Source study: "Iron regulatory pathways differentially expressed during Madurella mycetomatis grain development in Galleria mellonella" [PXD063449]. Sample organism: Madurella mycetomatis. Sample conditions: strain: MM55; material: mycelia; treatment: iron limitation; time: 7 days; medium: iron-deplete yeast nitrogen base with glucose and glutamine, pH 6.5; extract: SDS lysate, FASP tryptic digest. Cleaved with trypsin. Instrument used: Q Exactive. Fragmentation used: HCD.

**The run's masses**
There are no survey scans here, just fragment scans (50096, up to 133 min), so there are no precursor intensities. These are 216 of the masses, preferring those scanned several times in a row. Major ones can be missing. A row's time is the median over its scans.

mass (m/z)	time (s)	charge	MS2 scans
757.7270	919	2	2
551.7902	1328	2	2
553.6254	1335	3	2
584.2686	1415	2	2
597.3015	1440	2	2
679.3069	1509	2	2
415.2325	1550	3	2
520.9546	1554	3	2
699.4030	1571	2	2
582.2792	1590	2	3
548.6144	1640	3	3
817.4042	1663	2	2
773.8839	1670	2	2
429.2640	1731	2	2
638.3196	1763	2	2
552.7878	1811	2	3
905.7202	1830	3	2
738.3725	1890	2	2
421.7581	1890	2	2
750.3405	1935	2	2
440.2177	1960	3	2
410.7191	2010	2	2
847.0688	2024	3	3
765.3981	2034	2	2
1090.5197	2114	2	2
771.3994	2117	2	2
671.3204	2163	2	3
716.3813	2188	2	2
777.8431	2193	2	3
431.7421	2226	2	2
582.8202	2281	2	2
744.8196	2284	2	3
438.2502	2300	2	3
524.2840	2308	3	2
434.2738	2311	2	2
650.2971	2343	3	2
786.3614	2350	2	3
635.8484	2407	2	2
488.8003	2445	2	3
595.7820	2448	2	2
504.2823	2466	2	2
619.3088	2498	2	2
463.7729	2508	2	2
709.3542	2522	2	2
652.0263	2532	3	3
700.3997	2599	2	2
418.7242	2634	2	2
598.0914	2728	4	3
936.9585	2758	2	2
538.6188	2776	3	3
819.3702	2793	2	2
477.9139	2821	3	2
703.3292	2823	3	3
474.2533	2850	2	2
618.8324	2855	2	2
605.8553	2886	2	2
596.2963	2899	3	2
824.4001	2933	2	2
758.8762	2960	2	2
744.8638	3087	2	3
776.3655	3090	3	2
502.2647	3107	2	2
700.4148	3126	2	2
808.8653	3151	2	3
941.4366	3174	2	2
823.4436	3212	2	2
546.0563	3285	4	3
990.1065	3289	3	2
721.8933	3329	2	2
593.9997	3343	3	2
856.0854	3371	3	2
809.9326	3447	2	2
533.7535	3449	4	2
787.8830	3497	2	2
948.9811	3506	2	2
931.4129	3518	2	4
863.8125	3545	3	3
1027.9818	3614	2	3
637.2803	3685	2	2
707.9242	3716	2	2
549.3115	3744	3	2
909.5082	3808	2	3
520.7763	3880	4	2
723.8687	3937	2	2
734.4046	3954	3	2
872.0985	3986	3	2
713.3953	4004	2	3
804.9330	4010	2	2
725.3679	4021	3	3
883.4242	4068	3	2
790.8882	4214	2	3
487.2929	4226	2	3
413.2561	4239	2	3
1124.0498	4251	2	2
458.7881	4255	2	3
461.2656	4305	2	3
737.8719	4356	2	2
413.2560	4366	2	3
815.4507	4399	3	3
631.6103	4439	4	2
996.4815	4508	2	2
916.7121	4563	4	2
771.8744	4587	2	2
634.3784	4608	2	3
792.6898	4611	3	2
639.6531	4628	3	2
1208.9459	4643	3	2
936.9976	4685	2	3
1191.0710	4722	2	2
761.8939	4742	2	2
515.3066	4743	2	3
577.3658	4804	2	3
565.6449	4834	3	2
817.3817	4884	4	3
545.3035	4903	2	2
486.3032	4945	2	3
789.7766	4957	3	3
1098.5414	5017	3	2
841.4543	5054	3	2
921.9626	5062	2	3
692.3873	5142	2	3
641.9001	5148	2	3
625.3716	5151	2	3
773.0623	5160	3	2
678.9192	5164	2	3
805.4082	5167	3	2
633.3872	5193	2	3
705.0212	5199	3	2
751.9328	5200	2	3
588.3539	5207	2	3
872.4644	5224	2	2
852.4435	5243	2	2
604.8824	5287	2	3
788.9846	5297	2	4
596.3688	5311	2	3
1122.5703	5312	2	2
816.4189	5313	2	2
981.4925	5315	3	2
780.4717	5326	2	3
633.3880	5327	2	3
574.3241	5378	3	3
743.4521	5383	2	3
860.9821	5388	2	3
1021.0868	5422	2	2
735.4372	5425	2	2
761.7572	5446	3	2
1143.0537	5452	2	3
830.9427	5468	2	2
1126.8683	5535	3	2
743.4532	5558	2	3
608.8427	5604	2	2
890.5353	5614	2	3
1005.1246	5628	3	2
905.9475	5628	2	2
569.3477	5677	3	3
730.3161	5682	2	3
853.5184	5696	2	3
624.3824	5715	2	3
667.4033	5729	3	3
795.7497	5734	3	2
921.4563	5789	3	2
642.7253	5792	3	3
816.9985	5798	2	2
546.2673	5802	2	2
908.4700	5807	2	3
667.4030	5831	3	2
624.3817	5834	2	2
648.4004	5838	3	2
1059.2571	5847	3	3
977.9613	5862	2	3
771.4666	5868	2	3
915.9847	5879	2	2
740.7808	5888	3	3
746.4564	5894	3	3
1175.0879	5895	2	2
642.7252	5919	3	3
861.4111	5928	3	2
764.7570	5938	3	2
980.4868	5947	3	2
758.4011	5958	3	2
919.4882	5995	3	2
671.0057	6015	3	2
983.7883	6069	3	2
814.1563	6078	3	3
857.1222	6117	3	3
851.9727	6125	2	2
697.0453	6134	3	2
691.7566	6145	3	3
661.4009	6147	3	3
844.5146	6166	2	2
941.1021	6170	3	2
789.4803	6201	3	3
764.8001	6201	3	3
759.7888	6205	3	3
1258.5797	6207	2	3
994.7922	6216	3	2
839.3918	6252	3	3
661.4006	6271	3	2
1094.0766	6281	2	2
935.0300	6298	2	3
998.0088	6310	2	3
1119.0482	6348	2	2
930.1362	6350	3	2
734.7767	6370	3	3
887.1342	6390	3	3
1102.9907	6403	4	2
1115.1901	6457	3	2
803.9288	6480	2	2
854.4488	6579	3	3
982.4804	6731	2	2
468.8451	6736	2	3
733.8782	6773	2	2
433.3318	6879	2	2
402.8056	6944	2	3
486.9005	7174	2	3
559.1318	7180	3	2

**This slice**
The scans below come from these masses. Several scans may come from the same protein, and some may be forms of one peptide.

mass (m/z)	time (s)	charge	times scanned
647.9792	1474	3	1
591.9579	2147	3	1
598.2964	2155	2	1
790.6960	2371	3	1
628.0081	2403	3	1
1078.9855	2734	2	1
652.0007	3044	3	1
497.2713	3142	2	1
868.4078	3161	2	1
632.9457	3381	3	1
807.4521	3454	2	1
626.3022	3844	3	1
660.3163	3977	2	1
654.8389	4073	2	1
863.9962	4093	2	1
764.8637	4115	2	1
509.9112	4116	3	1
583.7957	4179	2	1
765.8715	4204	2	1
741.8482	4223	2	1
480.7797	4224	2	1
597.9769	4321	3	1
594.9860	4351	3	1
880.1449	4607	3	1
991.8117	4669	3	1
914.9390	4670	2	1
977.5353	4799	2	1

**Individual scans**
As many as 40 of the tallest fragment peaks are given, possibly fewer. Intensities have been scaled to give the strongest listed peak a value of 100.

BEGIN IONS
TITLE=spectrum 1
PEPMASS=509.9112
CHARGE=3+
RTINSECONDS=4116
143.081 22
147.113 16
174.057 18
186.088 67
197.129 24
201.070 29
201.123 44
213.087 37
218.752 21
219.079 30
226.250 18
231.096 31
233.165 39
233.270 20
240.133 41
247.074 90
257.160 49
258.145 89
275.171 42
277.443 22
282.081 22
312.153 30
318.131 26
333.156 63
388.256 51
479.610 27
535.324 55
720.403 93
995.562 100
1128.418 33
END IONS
Ranked matches:
1) MDLTESMGQFLQK 0.99
Peak identities:
y1	147.113
a2	219.079
b2	247.074
y2-H2O	257.160
y2-NH3	258.145
y2	275.171
internal TES	318.131
internal GQF	333.156
y3	388.256
y4	535.324
y6	720.403

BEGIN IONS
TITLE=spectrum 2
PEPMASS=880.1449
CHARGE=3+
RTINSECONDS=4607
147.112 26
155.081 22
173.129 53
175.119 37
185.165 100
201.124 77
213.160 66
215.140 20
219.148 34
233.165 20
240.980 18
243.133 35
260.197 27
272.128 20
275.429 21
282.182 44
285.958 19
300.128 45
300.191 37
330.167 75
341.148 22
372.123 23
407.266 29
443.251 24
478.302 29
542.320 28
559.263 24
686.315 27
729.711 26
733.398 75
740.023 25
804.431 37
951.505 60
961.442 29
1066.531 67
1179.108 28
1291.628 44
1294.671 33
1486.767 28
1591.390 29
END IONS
Ranked matches:
1) LVSLEIVNNAVHSQNLDGGSLAFLK 0.90
Peak identities:
y1	147.112
a2	185.165
b2	213.160
y2	260.197
b3-H2O	282.182
internal NNA	300.128
b3	300.191
internal SLE	330.167
y3	407.266
internal SLEI	443.251
y4	478.302
b5	542.320
y14	1486.767

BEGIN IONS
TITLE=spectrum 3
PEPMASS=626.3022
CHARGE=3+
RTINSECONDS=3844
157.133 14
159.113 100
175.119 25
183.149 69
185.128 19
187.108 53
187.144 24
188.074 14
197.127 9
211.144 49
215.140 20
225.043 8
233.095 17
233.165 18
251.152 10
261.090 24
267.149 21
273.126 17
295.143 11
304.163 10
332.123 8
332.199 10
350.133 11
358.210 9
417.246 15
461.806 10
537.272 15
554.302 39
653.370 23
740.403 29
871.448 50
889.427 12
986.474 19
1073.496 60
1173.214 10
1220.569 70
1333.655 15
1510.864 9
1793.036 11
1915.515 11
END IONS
Ranked matches:
1) SVMEPLFSDMSVHLER 0.99
Peak identities:
a2	159.113
y1	175.119
internal PL-CO	183.149
b2	187.108
internal PL	211.144
internal ME-CO	233.095
internal HL	251.152
internal ME	261.090
y2	304.163
internal FSD-H2O	332.123
internal FSD	350.133
internal PLF	358.210
y3	417.246
y4-NH3	537.272
y4	554.302
y5	653.370
y6	740.403
y7	871.448
y8	986.474
y9	1073.496
y10	1220.569
y11	1333.655

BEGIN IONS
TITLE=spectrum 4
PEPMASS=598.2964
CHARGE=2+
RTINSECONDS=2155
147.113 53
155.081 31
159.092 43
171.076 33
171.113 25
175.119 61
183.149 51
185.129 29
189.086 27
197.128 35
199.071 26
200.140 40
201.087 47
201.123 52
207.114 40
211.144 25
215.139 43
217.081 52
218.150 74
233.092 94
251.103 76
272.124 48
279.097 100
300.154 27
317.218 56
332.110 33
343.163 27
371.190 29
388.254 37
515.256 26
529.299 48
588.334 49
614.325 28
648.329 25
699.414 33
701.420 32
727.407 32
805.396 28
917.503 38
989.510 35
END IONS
Ranked matches:
1) YDTDLAEAVAK 0.99
Peak identities:
y1	147.113
y2-H2O	200.140
y2-NH3	201.123
y2	218.150
a2	251.103
internal AEA	272.124
b2	279.097
internal DLA	300.154
y3	317.218
internal DTD	332.110
internal AEAV	371.190
y4	388.254
y6	588.334
y7	701.420

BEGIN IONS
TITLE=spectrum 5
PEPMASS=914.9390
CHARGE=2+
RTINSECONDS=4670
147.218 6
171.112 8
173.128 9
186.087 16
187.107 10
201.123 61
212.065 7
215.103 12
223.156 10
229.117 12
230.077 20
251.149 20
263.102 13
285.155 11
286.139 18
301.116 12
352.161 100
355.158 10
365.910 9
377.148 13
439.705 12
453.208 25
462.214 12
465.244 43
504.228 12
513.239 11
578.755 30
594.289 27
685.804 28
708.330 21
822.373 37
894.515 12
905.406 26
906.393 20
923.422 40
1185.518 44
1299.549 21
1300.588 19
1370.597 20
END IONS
Ranked matches:
1) DVHLENNTFDNAVDIL 0.99
Peak identities:
internal AV	171.112
internal NA	186.087
a2	187.107
internal DI-CO	201.123
b2	215.103
internal HL-CO	223.156
internal DI	229.117
internal DN	230.077
internal HL	251.149
internal FD	263.102
internal NAV	285.155
internal AVD	286.139
internal DNA	301.116
b3	352.161
internal FDN	377.148
b8-H2O++	453.208
b8++	462.214
b4	465.244
b5	594.289
b12++	685.804
b6	708.330
b7	822.373
b8-H2O	905.406
b8-NH3	906.393
b8	923.422
b10	1185.518
b11	1299.549
b12	1370.597

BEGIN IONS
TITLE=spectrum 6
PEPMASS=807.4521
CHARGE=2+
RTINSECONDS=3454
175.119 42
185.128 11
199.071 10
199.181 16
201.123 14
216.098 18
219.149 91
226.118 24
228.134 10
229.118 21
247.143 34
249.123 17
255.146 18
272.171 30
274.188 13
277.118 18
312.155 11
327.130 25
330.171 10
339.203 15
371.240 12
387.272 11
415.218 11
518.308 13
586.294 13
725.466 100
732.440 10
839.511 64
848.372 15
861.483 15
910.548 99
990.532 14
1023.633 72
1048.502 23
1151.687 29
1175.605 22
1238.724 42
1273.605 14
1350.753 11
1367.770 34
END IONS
Ranked matches:
1) FVESQLANPQLLVR 0.99
Peak identities:
y1	175.119
internal LA	185.128
internal VE-CO	201.123
internal SQ	216.098
a2	219.149
internal PQ	226.118
internal VE	229.118
b2	247.143
y2	274.188
internal PQL	339.203
y3	387.272
y6	725.466
y7	839.511
y8	910.548
y9	1023.633
y10	1151.687
y11	1238.724
y12	1367.770

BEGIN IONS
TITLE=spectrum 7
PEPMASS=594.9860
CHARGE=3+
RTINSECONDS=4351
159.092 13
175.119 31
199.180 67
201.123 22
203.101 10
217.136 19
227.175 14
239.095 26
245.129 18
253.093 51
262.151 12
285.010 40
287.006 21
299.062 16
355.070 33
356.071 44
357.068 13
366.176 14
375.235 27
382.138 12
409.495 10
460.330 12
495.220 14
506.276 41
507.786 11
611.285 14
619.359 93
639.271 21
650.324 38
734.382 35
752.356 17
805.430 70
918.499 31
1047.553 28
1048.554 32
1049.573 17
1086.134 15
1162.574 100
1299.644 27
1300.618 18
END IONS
Ranked matches:
1) ILGSIHDEIADLMLSR 0.99
Peak identities:
y1	175.119
a2	199.180
internal SI	201.123
b2	227.175
y2-NH3	245.129
internal HD	253.093
y2	262.151
internal IHD	366.176
y3	375.235
internal HDE	382.138
internal IHDE	495.220
y4	506.276
y5	619.359
y11++	650.324
y6	734.382
y7	805.430
y8	918.499
y9	1047.553
y9 isotope	1048.554
b10	1049.573
y10	1162.574
y11	1299.644

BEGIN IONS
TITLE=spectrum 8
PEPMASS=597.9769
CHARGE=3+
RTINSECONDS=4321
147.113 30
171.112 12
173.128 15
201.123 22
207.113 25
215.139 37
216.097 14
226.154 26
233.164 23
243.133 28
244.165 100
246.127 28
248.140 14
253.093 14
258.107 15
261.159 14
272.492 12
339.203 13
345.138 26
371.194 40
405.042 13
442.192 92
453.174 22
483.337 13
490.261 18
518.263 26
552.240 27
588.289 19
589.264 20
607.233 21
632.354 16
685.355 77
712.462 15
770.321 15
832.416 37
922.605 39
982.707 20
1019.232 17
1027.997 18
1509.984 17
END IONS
Ranked matches:
1) IEQFIESIFPTQDPK 0.99
Peak identities:
y1	147.113
a2	215.139
y2-H2O	226.154
b2	243.133
y2	244.165
internal TQD	345.138
b3	371.194
internal PTQD	442.192
b4	518.263
y5	588.289
y6	685.355
y7	832.416

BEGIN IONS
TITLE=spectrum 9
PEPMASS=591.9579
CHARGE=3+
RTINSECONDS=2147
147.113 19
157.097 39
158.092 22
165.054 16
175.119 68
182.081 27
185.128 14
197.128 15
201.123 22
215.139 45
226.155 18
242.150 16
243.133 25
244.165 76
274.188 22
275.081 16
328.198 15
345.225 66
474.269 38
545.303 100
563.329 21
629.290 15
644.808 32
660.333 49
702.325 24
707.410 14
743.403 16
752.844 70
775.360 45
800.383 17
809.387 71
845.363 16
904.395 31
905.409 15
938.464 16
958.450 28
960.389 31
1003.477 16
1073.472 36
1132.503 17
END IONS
Ranked matches:
1) GVLTDREVEDDAEGLR 0.99
Peak identities:
b2	157.097
y1-NH3	158.092
y1	175.119
internal LT-H2O	197.128
internal LT	215.139
y3-NH3	328.198
y3	345.225
y4	474.269
y5	545.303
y11++	644.808
y6	660.333
y12++	702.325
y13++	752.844
y7	775.360
b15++	800.383
y14++	809.387
y8	904.395
y9	1003.477
y10	1132.503

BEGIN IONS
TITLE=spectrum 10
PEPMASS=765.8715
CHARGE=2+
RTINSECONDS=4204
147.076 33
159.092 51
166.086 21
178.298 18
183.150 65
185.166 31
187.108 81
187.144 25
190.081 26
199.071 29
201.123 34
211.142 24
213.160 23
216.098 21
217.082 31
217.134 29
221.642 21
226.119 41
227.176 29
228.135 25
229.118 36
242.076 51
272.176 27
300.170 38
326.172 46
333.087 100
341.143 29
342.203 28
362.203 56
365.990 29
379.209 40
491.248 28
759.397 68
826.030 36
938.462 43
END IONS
Ranked matches: no confident match

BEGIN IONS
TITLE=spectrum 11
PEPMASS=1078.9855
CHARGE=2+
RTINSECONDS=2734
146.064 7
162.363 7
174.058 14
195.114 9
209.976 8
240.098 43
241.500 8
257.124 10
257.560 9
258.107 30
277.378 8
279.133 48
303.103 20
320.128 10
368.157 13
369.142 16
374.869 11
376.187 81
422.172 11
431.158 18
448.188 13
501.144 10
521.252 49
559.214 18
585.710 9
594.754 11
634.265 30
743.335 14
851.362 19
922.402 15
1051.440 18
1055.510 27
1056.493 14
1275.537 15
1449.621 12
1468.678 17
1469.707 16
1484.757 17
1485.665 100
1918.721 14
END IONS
Ranked matches:
1) (ac)-MEQQIPLSHEASAGDTNMR 0.99
Peak identities:
a1	146.064
b1	174.058
b2	303.103
b3	431.158
y4	521.252
b4	559.214
y11++	594.754
y14++	743.335
y8	851.362
y9	922.402
y10	1051.440
y12	1275.537
y14	1485.665

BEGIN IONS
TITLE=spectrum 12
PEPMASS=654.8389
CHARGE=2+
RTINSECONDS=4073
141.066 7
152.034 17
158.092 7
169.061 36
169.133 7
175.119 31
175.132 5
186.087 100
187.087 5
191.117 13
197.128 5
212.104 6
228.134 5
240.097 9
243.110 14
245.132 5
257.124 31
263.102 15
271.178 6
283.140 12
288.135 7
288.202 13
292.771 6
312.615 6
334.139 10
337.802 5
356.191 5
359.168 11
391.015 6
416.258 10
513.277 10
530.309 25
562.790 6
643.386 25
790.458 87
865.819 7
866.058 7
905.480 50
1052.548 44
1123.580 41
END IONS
Ranked matches:
1) GQAFDFLNQLR 0.99
Peak identities:
a2	158.092
b2-NH3	169.061
y1	175.119
b2	186.087
internal LN	228.134
b3-NH3	240.097
internal NQ	243.110
b3	257.124
internal FD	263.102
y2-NH3	271.178
y2	288.202
internal AFD	334.139
internal LNQ	356.191
y3	416.258
y4-NH3	513.277
y4	530.309
y5	643.386
y6	790.458
y7	905.480
y8	1052.548
y9	1123.580

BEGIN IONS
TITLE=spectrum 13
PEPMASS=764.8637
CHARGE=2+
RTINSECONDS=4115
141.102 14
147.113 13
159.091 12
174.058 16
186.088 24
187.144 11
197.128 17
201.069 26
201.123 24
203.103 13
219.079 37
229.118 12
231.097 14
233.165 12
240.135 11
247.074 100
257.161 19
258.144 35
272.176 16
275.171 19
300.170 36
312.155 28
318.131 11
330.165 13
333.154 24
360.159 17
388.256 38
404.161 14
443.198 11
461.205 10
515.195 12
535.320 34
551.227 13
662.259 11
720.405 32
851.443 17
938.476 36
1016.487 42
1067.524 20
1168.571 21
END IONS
Ranked matches:
1) MDLTESMGQFLQK selected as M+1 0.99
Peak identities:
y1	147.113
internal GQ	186.088
internal DL-CO	201.123
internal TE-CO	203.103
a2	219.079
internal DL	229.118
internal TE	231.097
b2	247.074
y2-H2O	257.161
y2-NH3	258.144
y2	275.171
internal DLT-H2O	312.155
internal TES	318.131
internal DLT	330.165
internal GQF	333.154
b3	360.159
y3	388.256
internal SMGQ	404.161
b4-H2O	443.198
b4	461.205
y4	535.320
y6	720.405
y7	851.443
y8	938.476
y9	1067.524
y10	1168.571

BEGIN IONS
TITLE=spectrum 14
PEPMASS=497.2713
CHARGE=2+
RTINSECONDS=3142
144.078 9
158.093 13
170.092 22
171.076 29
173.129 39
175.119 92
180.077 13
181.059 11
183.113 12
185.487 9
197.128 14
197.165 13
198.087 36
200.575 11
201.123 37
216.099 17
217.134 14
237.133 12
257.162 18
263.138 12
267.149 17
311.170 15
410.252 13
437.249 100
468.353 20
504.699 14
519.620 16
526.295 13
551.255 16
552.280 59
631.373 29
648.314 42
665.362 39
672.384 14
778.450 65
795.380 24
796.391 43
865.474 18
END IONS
Ranked matches:
1) QSLLDYVR 0.99
Peak identities:
y1-NH3	158.093
internal SL-CO	173.129
y1	175.119
internal SL-H2O	183.113
b2-H2O	198.087
internal SL	201.123
b2	216.099
y2-NH3	257.162
internal YV	263.138
b3-H2O	311.170
y3	437.249
y4	552.280
y5	665.362
y6	778.450
y7	865.474

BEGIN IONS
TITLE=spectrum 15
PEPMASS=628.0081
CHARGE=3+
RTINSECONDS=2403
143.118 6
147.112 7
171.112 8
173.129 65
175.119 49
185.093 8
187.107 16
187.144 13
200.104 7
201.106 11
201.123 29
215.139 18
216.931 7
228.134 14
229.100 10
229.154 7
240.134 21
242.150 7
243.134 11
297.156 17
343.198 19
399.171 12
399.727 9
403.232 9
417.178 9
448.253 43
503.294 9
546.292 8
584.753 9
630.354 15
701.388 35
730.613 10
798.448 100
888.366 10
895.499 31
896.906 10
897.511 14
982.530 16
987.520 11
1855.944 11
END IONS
Ranked matches:
1) SLLEKPMTSPPAQVIDR 0.99
Peak identities:
a2	173.129
y1	175.119
internal SP	185.093
internal AQ	200.104
internal PM-CO	201.106
b2	201.123
internal LE-CO	215.139
internal QV	228.134
internal PM	229.100
internal LE	243.134
internal PAQ	297.156
y7++	399.727
y3	403.232
internal PMTS	417.178
y8++	448.253
y5	630.354
y6	701.388
y7	798.448
y8	895.499
y9	982.530
b9	987.520

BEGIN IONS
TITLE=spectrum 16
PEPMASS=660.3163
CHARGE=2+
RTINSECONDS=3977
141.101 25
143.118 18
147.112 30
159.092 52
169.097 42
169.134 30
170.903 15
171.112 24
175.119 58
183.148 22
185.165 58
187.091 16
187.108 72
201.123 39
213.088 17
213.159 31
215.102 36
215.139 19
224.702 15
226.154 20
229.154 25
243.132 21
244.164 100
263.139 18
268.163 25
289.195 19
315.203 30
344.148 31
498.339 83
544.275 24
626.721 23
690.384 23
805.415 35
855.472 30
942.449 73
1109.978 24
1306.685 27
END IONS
Ranked matches:
1) VDNWDDLFAPK 0.99
Peak identities:
y1	147.112
immonium W	159.092
a2	187.108
b2	215.102
y2-H2O	226.154
y2	244.164
y3	315.203
internal DDL	344.148
y9-H2O++	544.275
y6	690.384
y7	805.415

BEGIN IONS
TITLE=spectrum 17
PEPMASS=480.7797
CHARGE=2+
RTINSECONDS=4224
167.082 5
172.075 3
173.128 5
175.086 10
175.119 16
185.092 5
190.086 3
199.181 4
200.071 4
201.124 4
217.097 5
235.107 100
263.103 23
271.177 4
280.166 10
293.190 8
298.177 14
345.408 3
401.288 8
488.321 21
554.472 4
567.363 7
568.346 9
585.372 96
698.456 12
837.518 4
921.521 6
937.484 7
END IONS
Ranked matches:
1) DFLPSLLR 0.99
Peak identities:
internal PS-H2O	167.082
internal SL-CO	173.128
y1	175.119
internal PS	185.092
internal SL	201.124
a2	235.107
b2	263.103
y2-NH3	271.177
internal LPS-H2O	280.166
y5++	293.190
internal LPS	298.177
y3	401.288
y4	488.321
y5-H2O	567.363
y5-NH3	568.346
y5	585.372
y6	698.456

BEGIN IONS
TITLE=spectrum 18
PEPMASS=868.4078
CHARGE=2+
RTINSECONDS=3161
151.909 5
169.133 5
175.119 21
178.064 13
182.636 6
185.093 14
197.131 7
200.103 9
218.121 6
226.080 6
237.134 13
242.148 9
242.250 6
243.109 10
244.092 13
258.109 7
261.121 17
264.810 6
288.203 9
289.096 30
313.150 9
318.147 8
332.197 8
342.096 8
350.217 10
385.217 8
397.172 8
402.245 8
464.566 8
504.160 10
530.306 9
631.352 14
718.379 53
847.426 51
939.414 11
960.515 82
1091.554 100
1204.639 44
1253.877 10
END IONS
Ranked matches:
1) GDAC(cam)QLMLESTQNLR 0.99
Peak identities:
y1	175.119
b3-H2O	226.080
internal QL	242.148
internal QN	243.109
b3	244.092
y2	288.203
internal C(cam)Q	289.096
y3-NH3	385.217
y3	402.245
y4	530.306
y5	631.352
y6	718.379
y7	847.426
y8	960.515
y9	1091.554
y10	1204.639

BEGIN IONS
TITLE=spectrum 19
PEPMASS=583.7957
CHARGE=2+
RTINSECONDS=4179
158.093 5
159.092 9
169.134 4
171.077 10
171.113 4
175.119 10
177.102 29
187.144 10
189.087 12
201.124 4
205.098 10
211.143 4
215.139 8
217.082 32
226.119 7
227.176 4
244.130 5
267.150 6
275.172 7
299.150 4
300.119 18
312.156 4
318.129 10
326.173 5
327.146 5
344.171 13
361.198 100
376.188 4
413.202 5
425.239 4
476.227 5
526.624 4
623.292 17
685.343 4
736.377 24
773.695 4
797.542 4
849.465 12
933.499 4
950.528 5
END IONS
Ranked matches:
1) TDTLLFDWR 0.99
Peak identities:
y1-NH3	158.093
immonium W	159.092
y1	175.119
internal TL-CO	187.144
a2	189.087
internal TL	215.139
b2	217.082
internal LL	227.176
b3-H2O	300.119
y4++	312.156
b3	318.129
y2-NH3	344.171
y2	361.198
internal LFD	376.188
b4-H2O	413.202
y6++	425.239
y3	476.227
y4	623.292
y5	736.377
y6	849.465
y7-NH3	933.499
y7	950.528

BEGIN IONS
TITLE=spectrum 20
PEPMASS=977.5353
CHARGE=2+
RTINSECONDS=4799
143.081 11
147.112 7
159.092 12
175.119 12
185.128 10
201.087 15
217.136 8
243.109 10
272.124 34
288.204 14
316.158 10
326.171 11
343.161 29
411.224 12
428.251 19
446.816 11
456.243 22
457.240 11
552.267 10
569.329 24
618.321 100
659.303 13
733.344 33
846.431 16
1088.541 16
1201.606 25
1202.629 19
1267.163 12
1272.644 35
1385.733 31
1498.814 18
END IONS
Ranked matches:
1) AAEAILIALNQLN(deam)GSGEIR 0.99
Peak identities:
b2	143.081
y1	175.119
internal AI	185.128
internal AE	201.087
internal NQ	243.109
b3	272.124
y2	288.204
b4	343.161
a5	428.251
b5	456.243
y4-NH3	457.240
b6	569.329
y6	618.321
y7	733.344
y8	846.431
y10	1088.541
y11	1201.606
y12	1272.644
y13	1385.733
y14	1498.814

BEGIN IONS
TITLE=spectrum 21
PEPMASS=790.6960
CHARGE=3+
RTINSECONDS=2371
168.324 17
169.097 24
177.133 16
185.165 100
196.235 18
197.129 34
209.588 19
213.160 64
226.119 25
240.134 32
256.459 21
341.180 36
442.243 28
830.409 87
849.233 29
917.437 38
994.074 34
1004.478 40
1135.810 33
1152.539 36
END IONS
Ranked matches:
1) LVEEDDPAAYNFSSPQYSAHK selected as M+2 0.90
Peak identities:
internal PA	169.097
a2	185.165
b2	213.160
internal PQ	226.119
internal PAA	240.134
y4	442.243
y7	830.409
y8	917.437
y9	1004.478

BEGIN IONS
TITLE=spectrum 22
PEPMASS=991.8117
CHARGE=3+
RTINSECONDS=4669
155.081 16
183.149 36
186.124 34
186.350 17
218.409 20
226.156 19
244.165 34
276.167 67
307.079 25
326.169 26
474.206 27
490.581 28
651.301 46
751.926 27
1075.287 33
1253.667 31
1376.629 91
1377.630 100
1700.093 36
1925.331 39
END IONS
Ranked matches: no peptide assigned

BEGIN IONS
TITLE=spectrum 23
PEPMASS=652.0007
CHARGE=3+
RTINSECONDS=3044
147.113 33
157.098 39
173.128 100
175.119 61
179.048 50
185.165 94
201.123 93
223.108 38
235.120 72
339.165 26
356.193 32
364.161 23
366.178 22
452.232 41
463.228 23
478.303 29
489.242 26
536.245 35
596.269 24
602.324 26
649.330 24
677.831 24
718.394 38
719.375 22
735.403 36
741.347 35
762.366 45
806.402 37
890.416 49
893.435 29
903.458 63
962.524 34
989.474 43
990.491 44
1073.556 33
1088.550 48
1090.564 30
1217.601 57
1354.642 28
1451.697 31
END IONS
Ranked matches:
1) VTTSLPHEVVQC(cam)LENAR selected as M+1 0.99
Peak identities:
a2	173.128
y1	175.119
b2	201.123
internal PH	235.120
internal PHE	364.161
internal HEV	366.178
internal PHEV	463.228
y4	489.242
y5	602.324
y11++	677.831
b7-H2O	718.394
y6	762.366
y7	890.416
y8	989.474
y9	1088.550
y10	1217.601
y11	1354.642
y12	1451.697

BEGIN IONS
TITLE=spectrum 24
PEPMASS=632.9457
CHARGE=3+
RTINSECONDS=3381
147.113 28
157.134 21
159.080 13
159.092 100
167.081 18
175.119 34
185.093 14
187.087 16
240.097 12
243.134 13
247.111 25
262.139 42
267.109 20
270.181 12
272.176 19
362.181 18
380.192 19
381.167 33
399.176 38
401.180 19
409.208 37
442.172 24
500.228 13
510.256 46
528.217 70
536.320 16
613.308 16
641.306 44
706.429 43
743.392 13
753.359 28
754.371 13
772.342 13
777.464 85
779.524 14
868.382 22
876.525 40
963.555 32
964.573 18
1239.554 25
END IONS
Ranked matches:
1) NFHELMEQDGWTFDK 0.99
Peak identities:
y1	147.113
immonium W	159.092
internal EL	243.134
y2	262.139
internal HE	267.109
internal HEL-H2O	362.181
internal HEL	380.192
b3-H2O	381.167
b3	399.176
y3	409.208
a4	500.228
y4	510.256
b4	528.217
a5	613.308
b5	641.306
y6	753.359
b6	772.342
y7	868.382

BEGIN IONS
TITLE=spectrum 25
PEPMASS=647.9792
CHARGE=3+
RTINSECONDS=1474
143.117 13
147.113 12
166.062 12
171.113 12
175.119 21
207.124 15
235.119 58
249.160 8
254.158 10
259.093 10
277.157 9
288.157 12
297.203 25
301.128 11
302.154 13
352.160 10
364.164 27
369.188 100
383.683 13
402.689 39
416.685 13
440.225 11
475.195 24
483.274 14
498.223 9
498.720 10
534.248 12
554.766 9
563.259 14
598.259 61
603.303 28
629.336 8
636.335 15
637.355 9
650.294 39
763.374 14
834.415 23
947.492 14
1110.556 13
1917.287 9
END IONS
Ranked matches:
1) NDPRDPHYLAISAQC(cam)GK 0.99
Peak identities:
y1	147.113
y3	364.164
internal DPR	369.188
b7++	416.685
y4-NH3	475.195
b8++	498.223
b8++ isotope	498.720
b9++	554.766
y5	563.259
b5	598.259
internal PRDPH	603.303
y6	650.294
y7	763.374
y8	834.415
y9	947.492
y10	1110.556

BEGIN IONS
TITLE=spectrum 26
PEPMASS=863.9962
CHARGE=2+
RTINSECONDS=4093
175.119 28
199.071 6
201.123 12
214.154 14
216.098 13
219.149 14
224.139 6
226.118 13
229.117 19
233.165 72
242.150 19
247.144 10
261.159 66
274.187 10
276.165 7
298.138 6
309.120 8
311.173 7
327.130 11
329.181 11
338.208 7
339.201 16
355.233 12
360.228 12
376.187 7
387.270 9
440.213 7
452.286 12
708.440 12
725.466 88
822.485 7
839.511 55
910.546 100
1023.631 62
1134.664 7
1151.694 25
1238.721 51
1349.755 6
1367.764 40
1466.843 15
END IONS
Relative to scan 6, the neutral mass is about 113.09 Da heavier. Shared peaks include that scan's y3, y6, y7, y8, y9, y10, y11 and y12. Shifted by that mass: scan 6's b2 to 360.228 (b3 here).
Ranked matches:
1) LFVESQLANPQLLVR 0.99
Peak identities:
y1	175.119
internal VE-CO	201.123
internal QL-CO	214.154
internal SQ	216.098
internal FV-CO	219.149
internal PQ	226.118
internal VE	229.117
a2	233.165
internal QL	242.150
internal FV	247.144
b2	261.159
y2	274.187
internal SQL-H2O	311.173
internal SQL	329.181
internal PQL	339.201
internal QLL	355.233
b3	360.228
internal FVE	376.187
y3	387.270
internal PQLL	452.286
y6-NH3	708.440
y6	725.466
y7-NH3	822.485
y7	839.511
y8	910.546
y9	1023.631
y10-NH3	1134.664
y10	1151.694
y11	1238.721
y12-H2O	1349.755
y12	1367.764
y13	1466.843

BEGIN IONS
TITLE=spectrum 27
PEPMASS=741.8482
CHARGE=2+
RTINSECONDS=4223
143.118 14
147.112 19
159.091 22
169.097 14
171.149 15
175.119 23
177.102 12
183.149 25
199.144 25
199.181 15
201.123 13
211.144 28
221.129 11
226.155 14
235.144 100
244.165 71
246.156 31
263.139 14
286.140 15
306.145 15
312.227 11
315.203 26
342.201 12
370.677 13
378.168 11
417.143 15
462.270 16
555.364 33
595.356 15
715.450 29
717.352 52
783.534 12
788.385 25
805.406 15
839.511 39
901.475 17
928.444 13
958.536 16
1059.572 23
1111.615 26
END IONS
Relative to scan 16, this peptide measures about 163.06 Da heavier. The peaks in common include that scan's y1, y2, y3 and y7. Shifted by that mass: that scan's b2 to 378.168 (b3 here).
Ranked matches:
1) YVDNWDDLFAPK 0.99
Peak identities:
y1	147.112
immonium W	159.091
y2-H2O	226.155
a2	235.144
y2	244.165
b2	263.139
y3	315.203
b3	378.168
y4	462.270
y7-NH3	788.385
y7	805.406

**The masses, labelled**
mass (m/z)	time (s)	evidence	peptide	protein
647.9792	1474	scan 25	NDPRDPHYLAISAQC(cam)GK	Squalene synthase (A0A175W7X6)
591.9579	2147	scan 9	GVLTDREVEDDAEGLR	Phosphoinositide phospholipase C (A0A175VPV6)
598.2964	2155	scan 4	YDTDLAEAVAK	Exportin-T (A0A175VT41)
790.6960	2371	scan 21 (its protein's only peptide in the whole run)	LVEEDDPAAYNFSSPQYSAHK selected as M+2	Uncharacterized protein (A0A175VV10) (rests on one peptide)
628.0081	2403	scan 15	SLLEKPMTSPPAQVIDR	Phosphoinositide phospholipase C (A0A175VPV6)
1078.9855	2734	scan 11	(ac)-MEQQIPLSHEASAGDTNMR	Pyridoxamine 5'-phosphate oxidase (A0A175W9G3)
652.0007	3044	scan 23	VTTSLPHEVVQC(cam)LENAR selected as M+1	Pyridoxamine 5'-phosphate oxidase (A0A175W9G3)
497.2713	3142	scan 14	QSLLDYVR	Exportin-T (A0A175VT41)
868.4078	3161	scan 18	GDAC(cam)QLMLESTQNLR	Squalene synthase (A0A175W7X6)
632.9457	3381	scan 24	NFHELMEQDGWTFDK	Squalene synthase (A0A175W7X6)
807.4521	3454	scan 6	FVESQLANPQLLVR	Squalene synthase (A0A175W7X6)
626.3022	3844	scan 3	SVMEPLFSDMSVHLER	Exportin-T (A0A175VT41)
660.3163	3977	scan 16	VDNWDDLFAPK	Squalene synthase (A0A175W7X6)
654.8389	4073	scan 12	GQAFDFLNQLR	Exportin-T (A0A175VT41)
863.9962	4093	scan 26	LFVESQLANPQLLVR	Squalene synthase (A0A175W7X6)
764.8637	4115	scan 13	MDLTESMGQFLQK selected as M+1	Squalene synthase (A0A175W7X6)
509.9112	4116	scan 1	MDLTESMGQFLQK	Squalene synthase (A0A175W7X6)
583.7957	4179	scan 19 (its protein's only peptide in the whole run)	TDTLLFDWR	Uncharacterized protein (A0A175VV10) (rests on one peptide)
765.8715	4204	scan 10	unlabelled	-
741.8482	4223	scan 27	YVDNWDDLFAPK	Squalene synthase (A0A175W7X6)
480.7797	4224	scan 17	DFLPSLLR	Exportin-T (A0A175VT41)
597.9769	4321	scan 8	IEQFIESIFPTQDPK	Squalene synthase (A0A175W7X6)
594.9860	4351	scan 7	ILGSIHDEIADLMLSR	Exportin-T (A0A175VT41)
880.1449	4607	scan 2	LVSLEIVNNAVHSQNLDGGSLAFLK	Exportin-T (A0A175VT41)
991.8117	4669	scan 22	unlabelled	-
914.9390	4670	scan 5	DVHLENNTFDNAVDIL	Pyridoxamine 5'-phosphate oxidase (A0A175W9G3)
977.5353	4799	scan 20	AAEAILIALNQLN(deam)GSGEIR	Exportin-T (A0A175VT41)

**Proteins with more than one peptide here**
- Scans 1, 6, 8, 13, 16, 18, 24, 25, 26 and 27: 9 peptides of Squalene synthase (MMYC01_202557, A0A175W7X6). These scans cover residues 101-115, 196-223, 249-260, 329-343 and 360-391 of its 465 residues.
- Scans 2, 3, 4, 7, 12, 14, 17 and 20: 8 peptides of Exportin-T (MMYC01_209817, A0A175VT41). These scans cover residues 23-33, 58-90, 148-163, 301-311, 343-350, 654-669 and 720-738 of its 1015 residues.
- Scans 5, 11 and 23: 3 peptides of Pyridoxamine 5'-phosphate oxidase (MMYC01_203880, A0A175W9G3). These scans cover residues 1-36 and 173-188 of its 259 residues.
- Scans 9 and 15: 2 peptides of Phosphoinositide phospholipase C (MMYC01_210323, A0A175VPV6). These scans cover residues 72-104 of its 524 residues.
- Scans 19 and 21: 2 peptides of Uncharacterized protein (MMYC01_208236, A0A175VV10). These scans cover residues 307-315 and 365-385 of its 415 residues.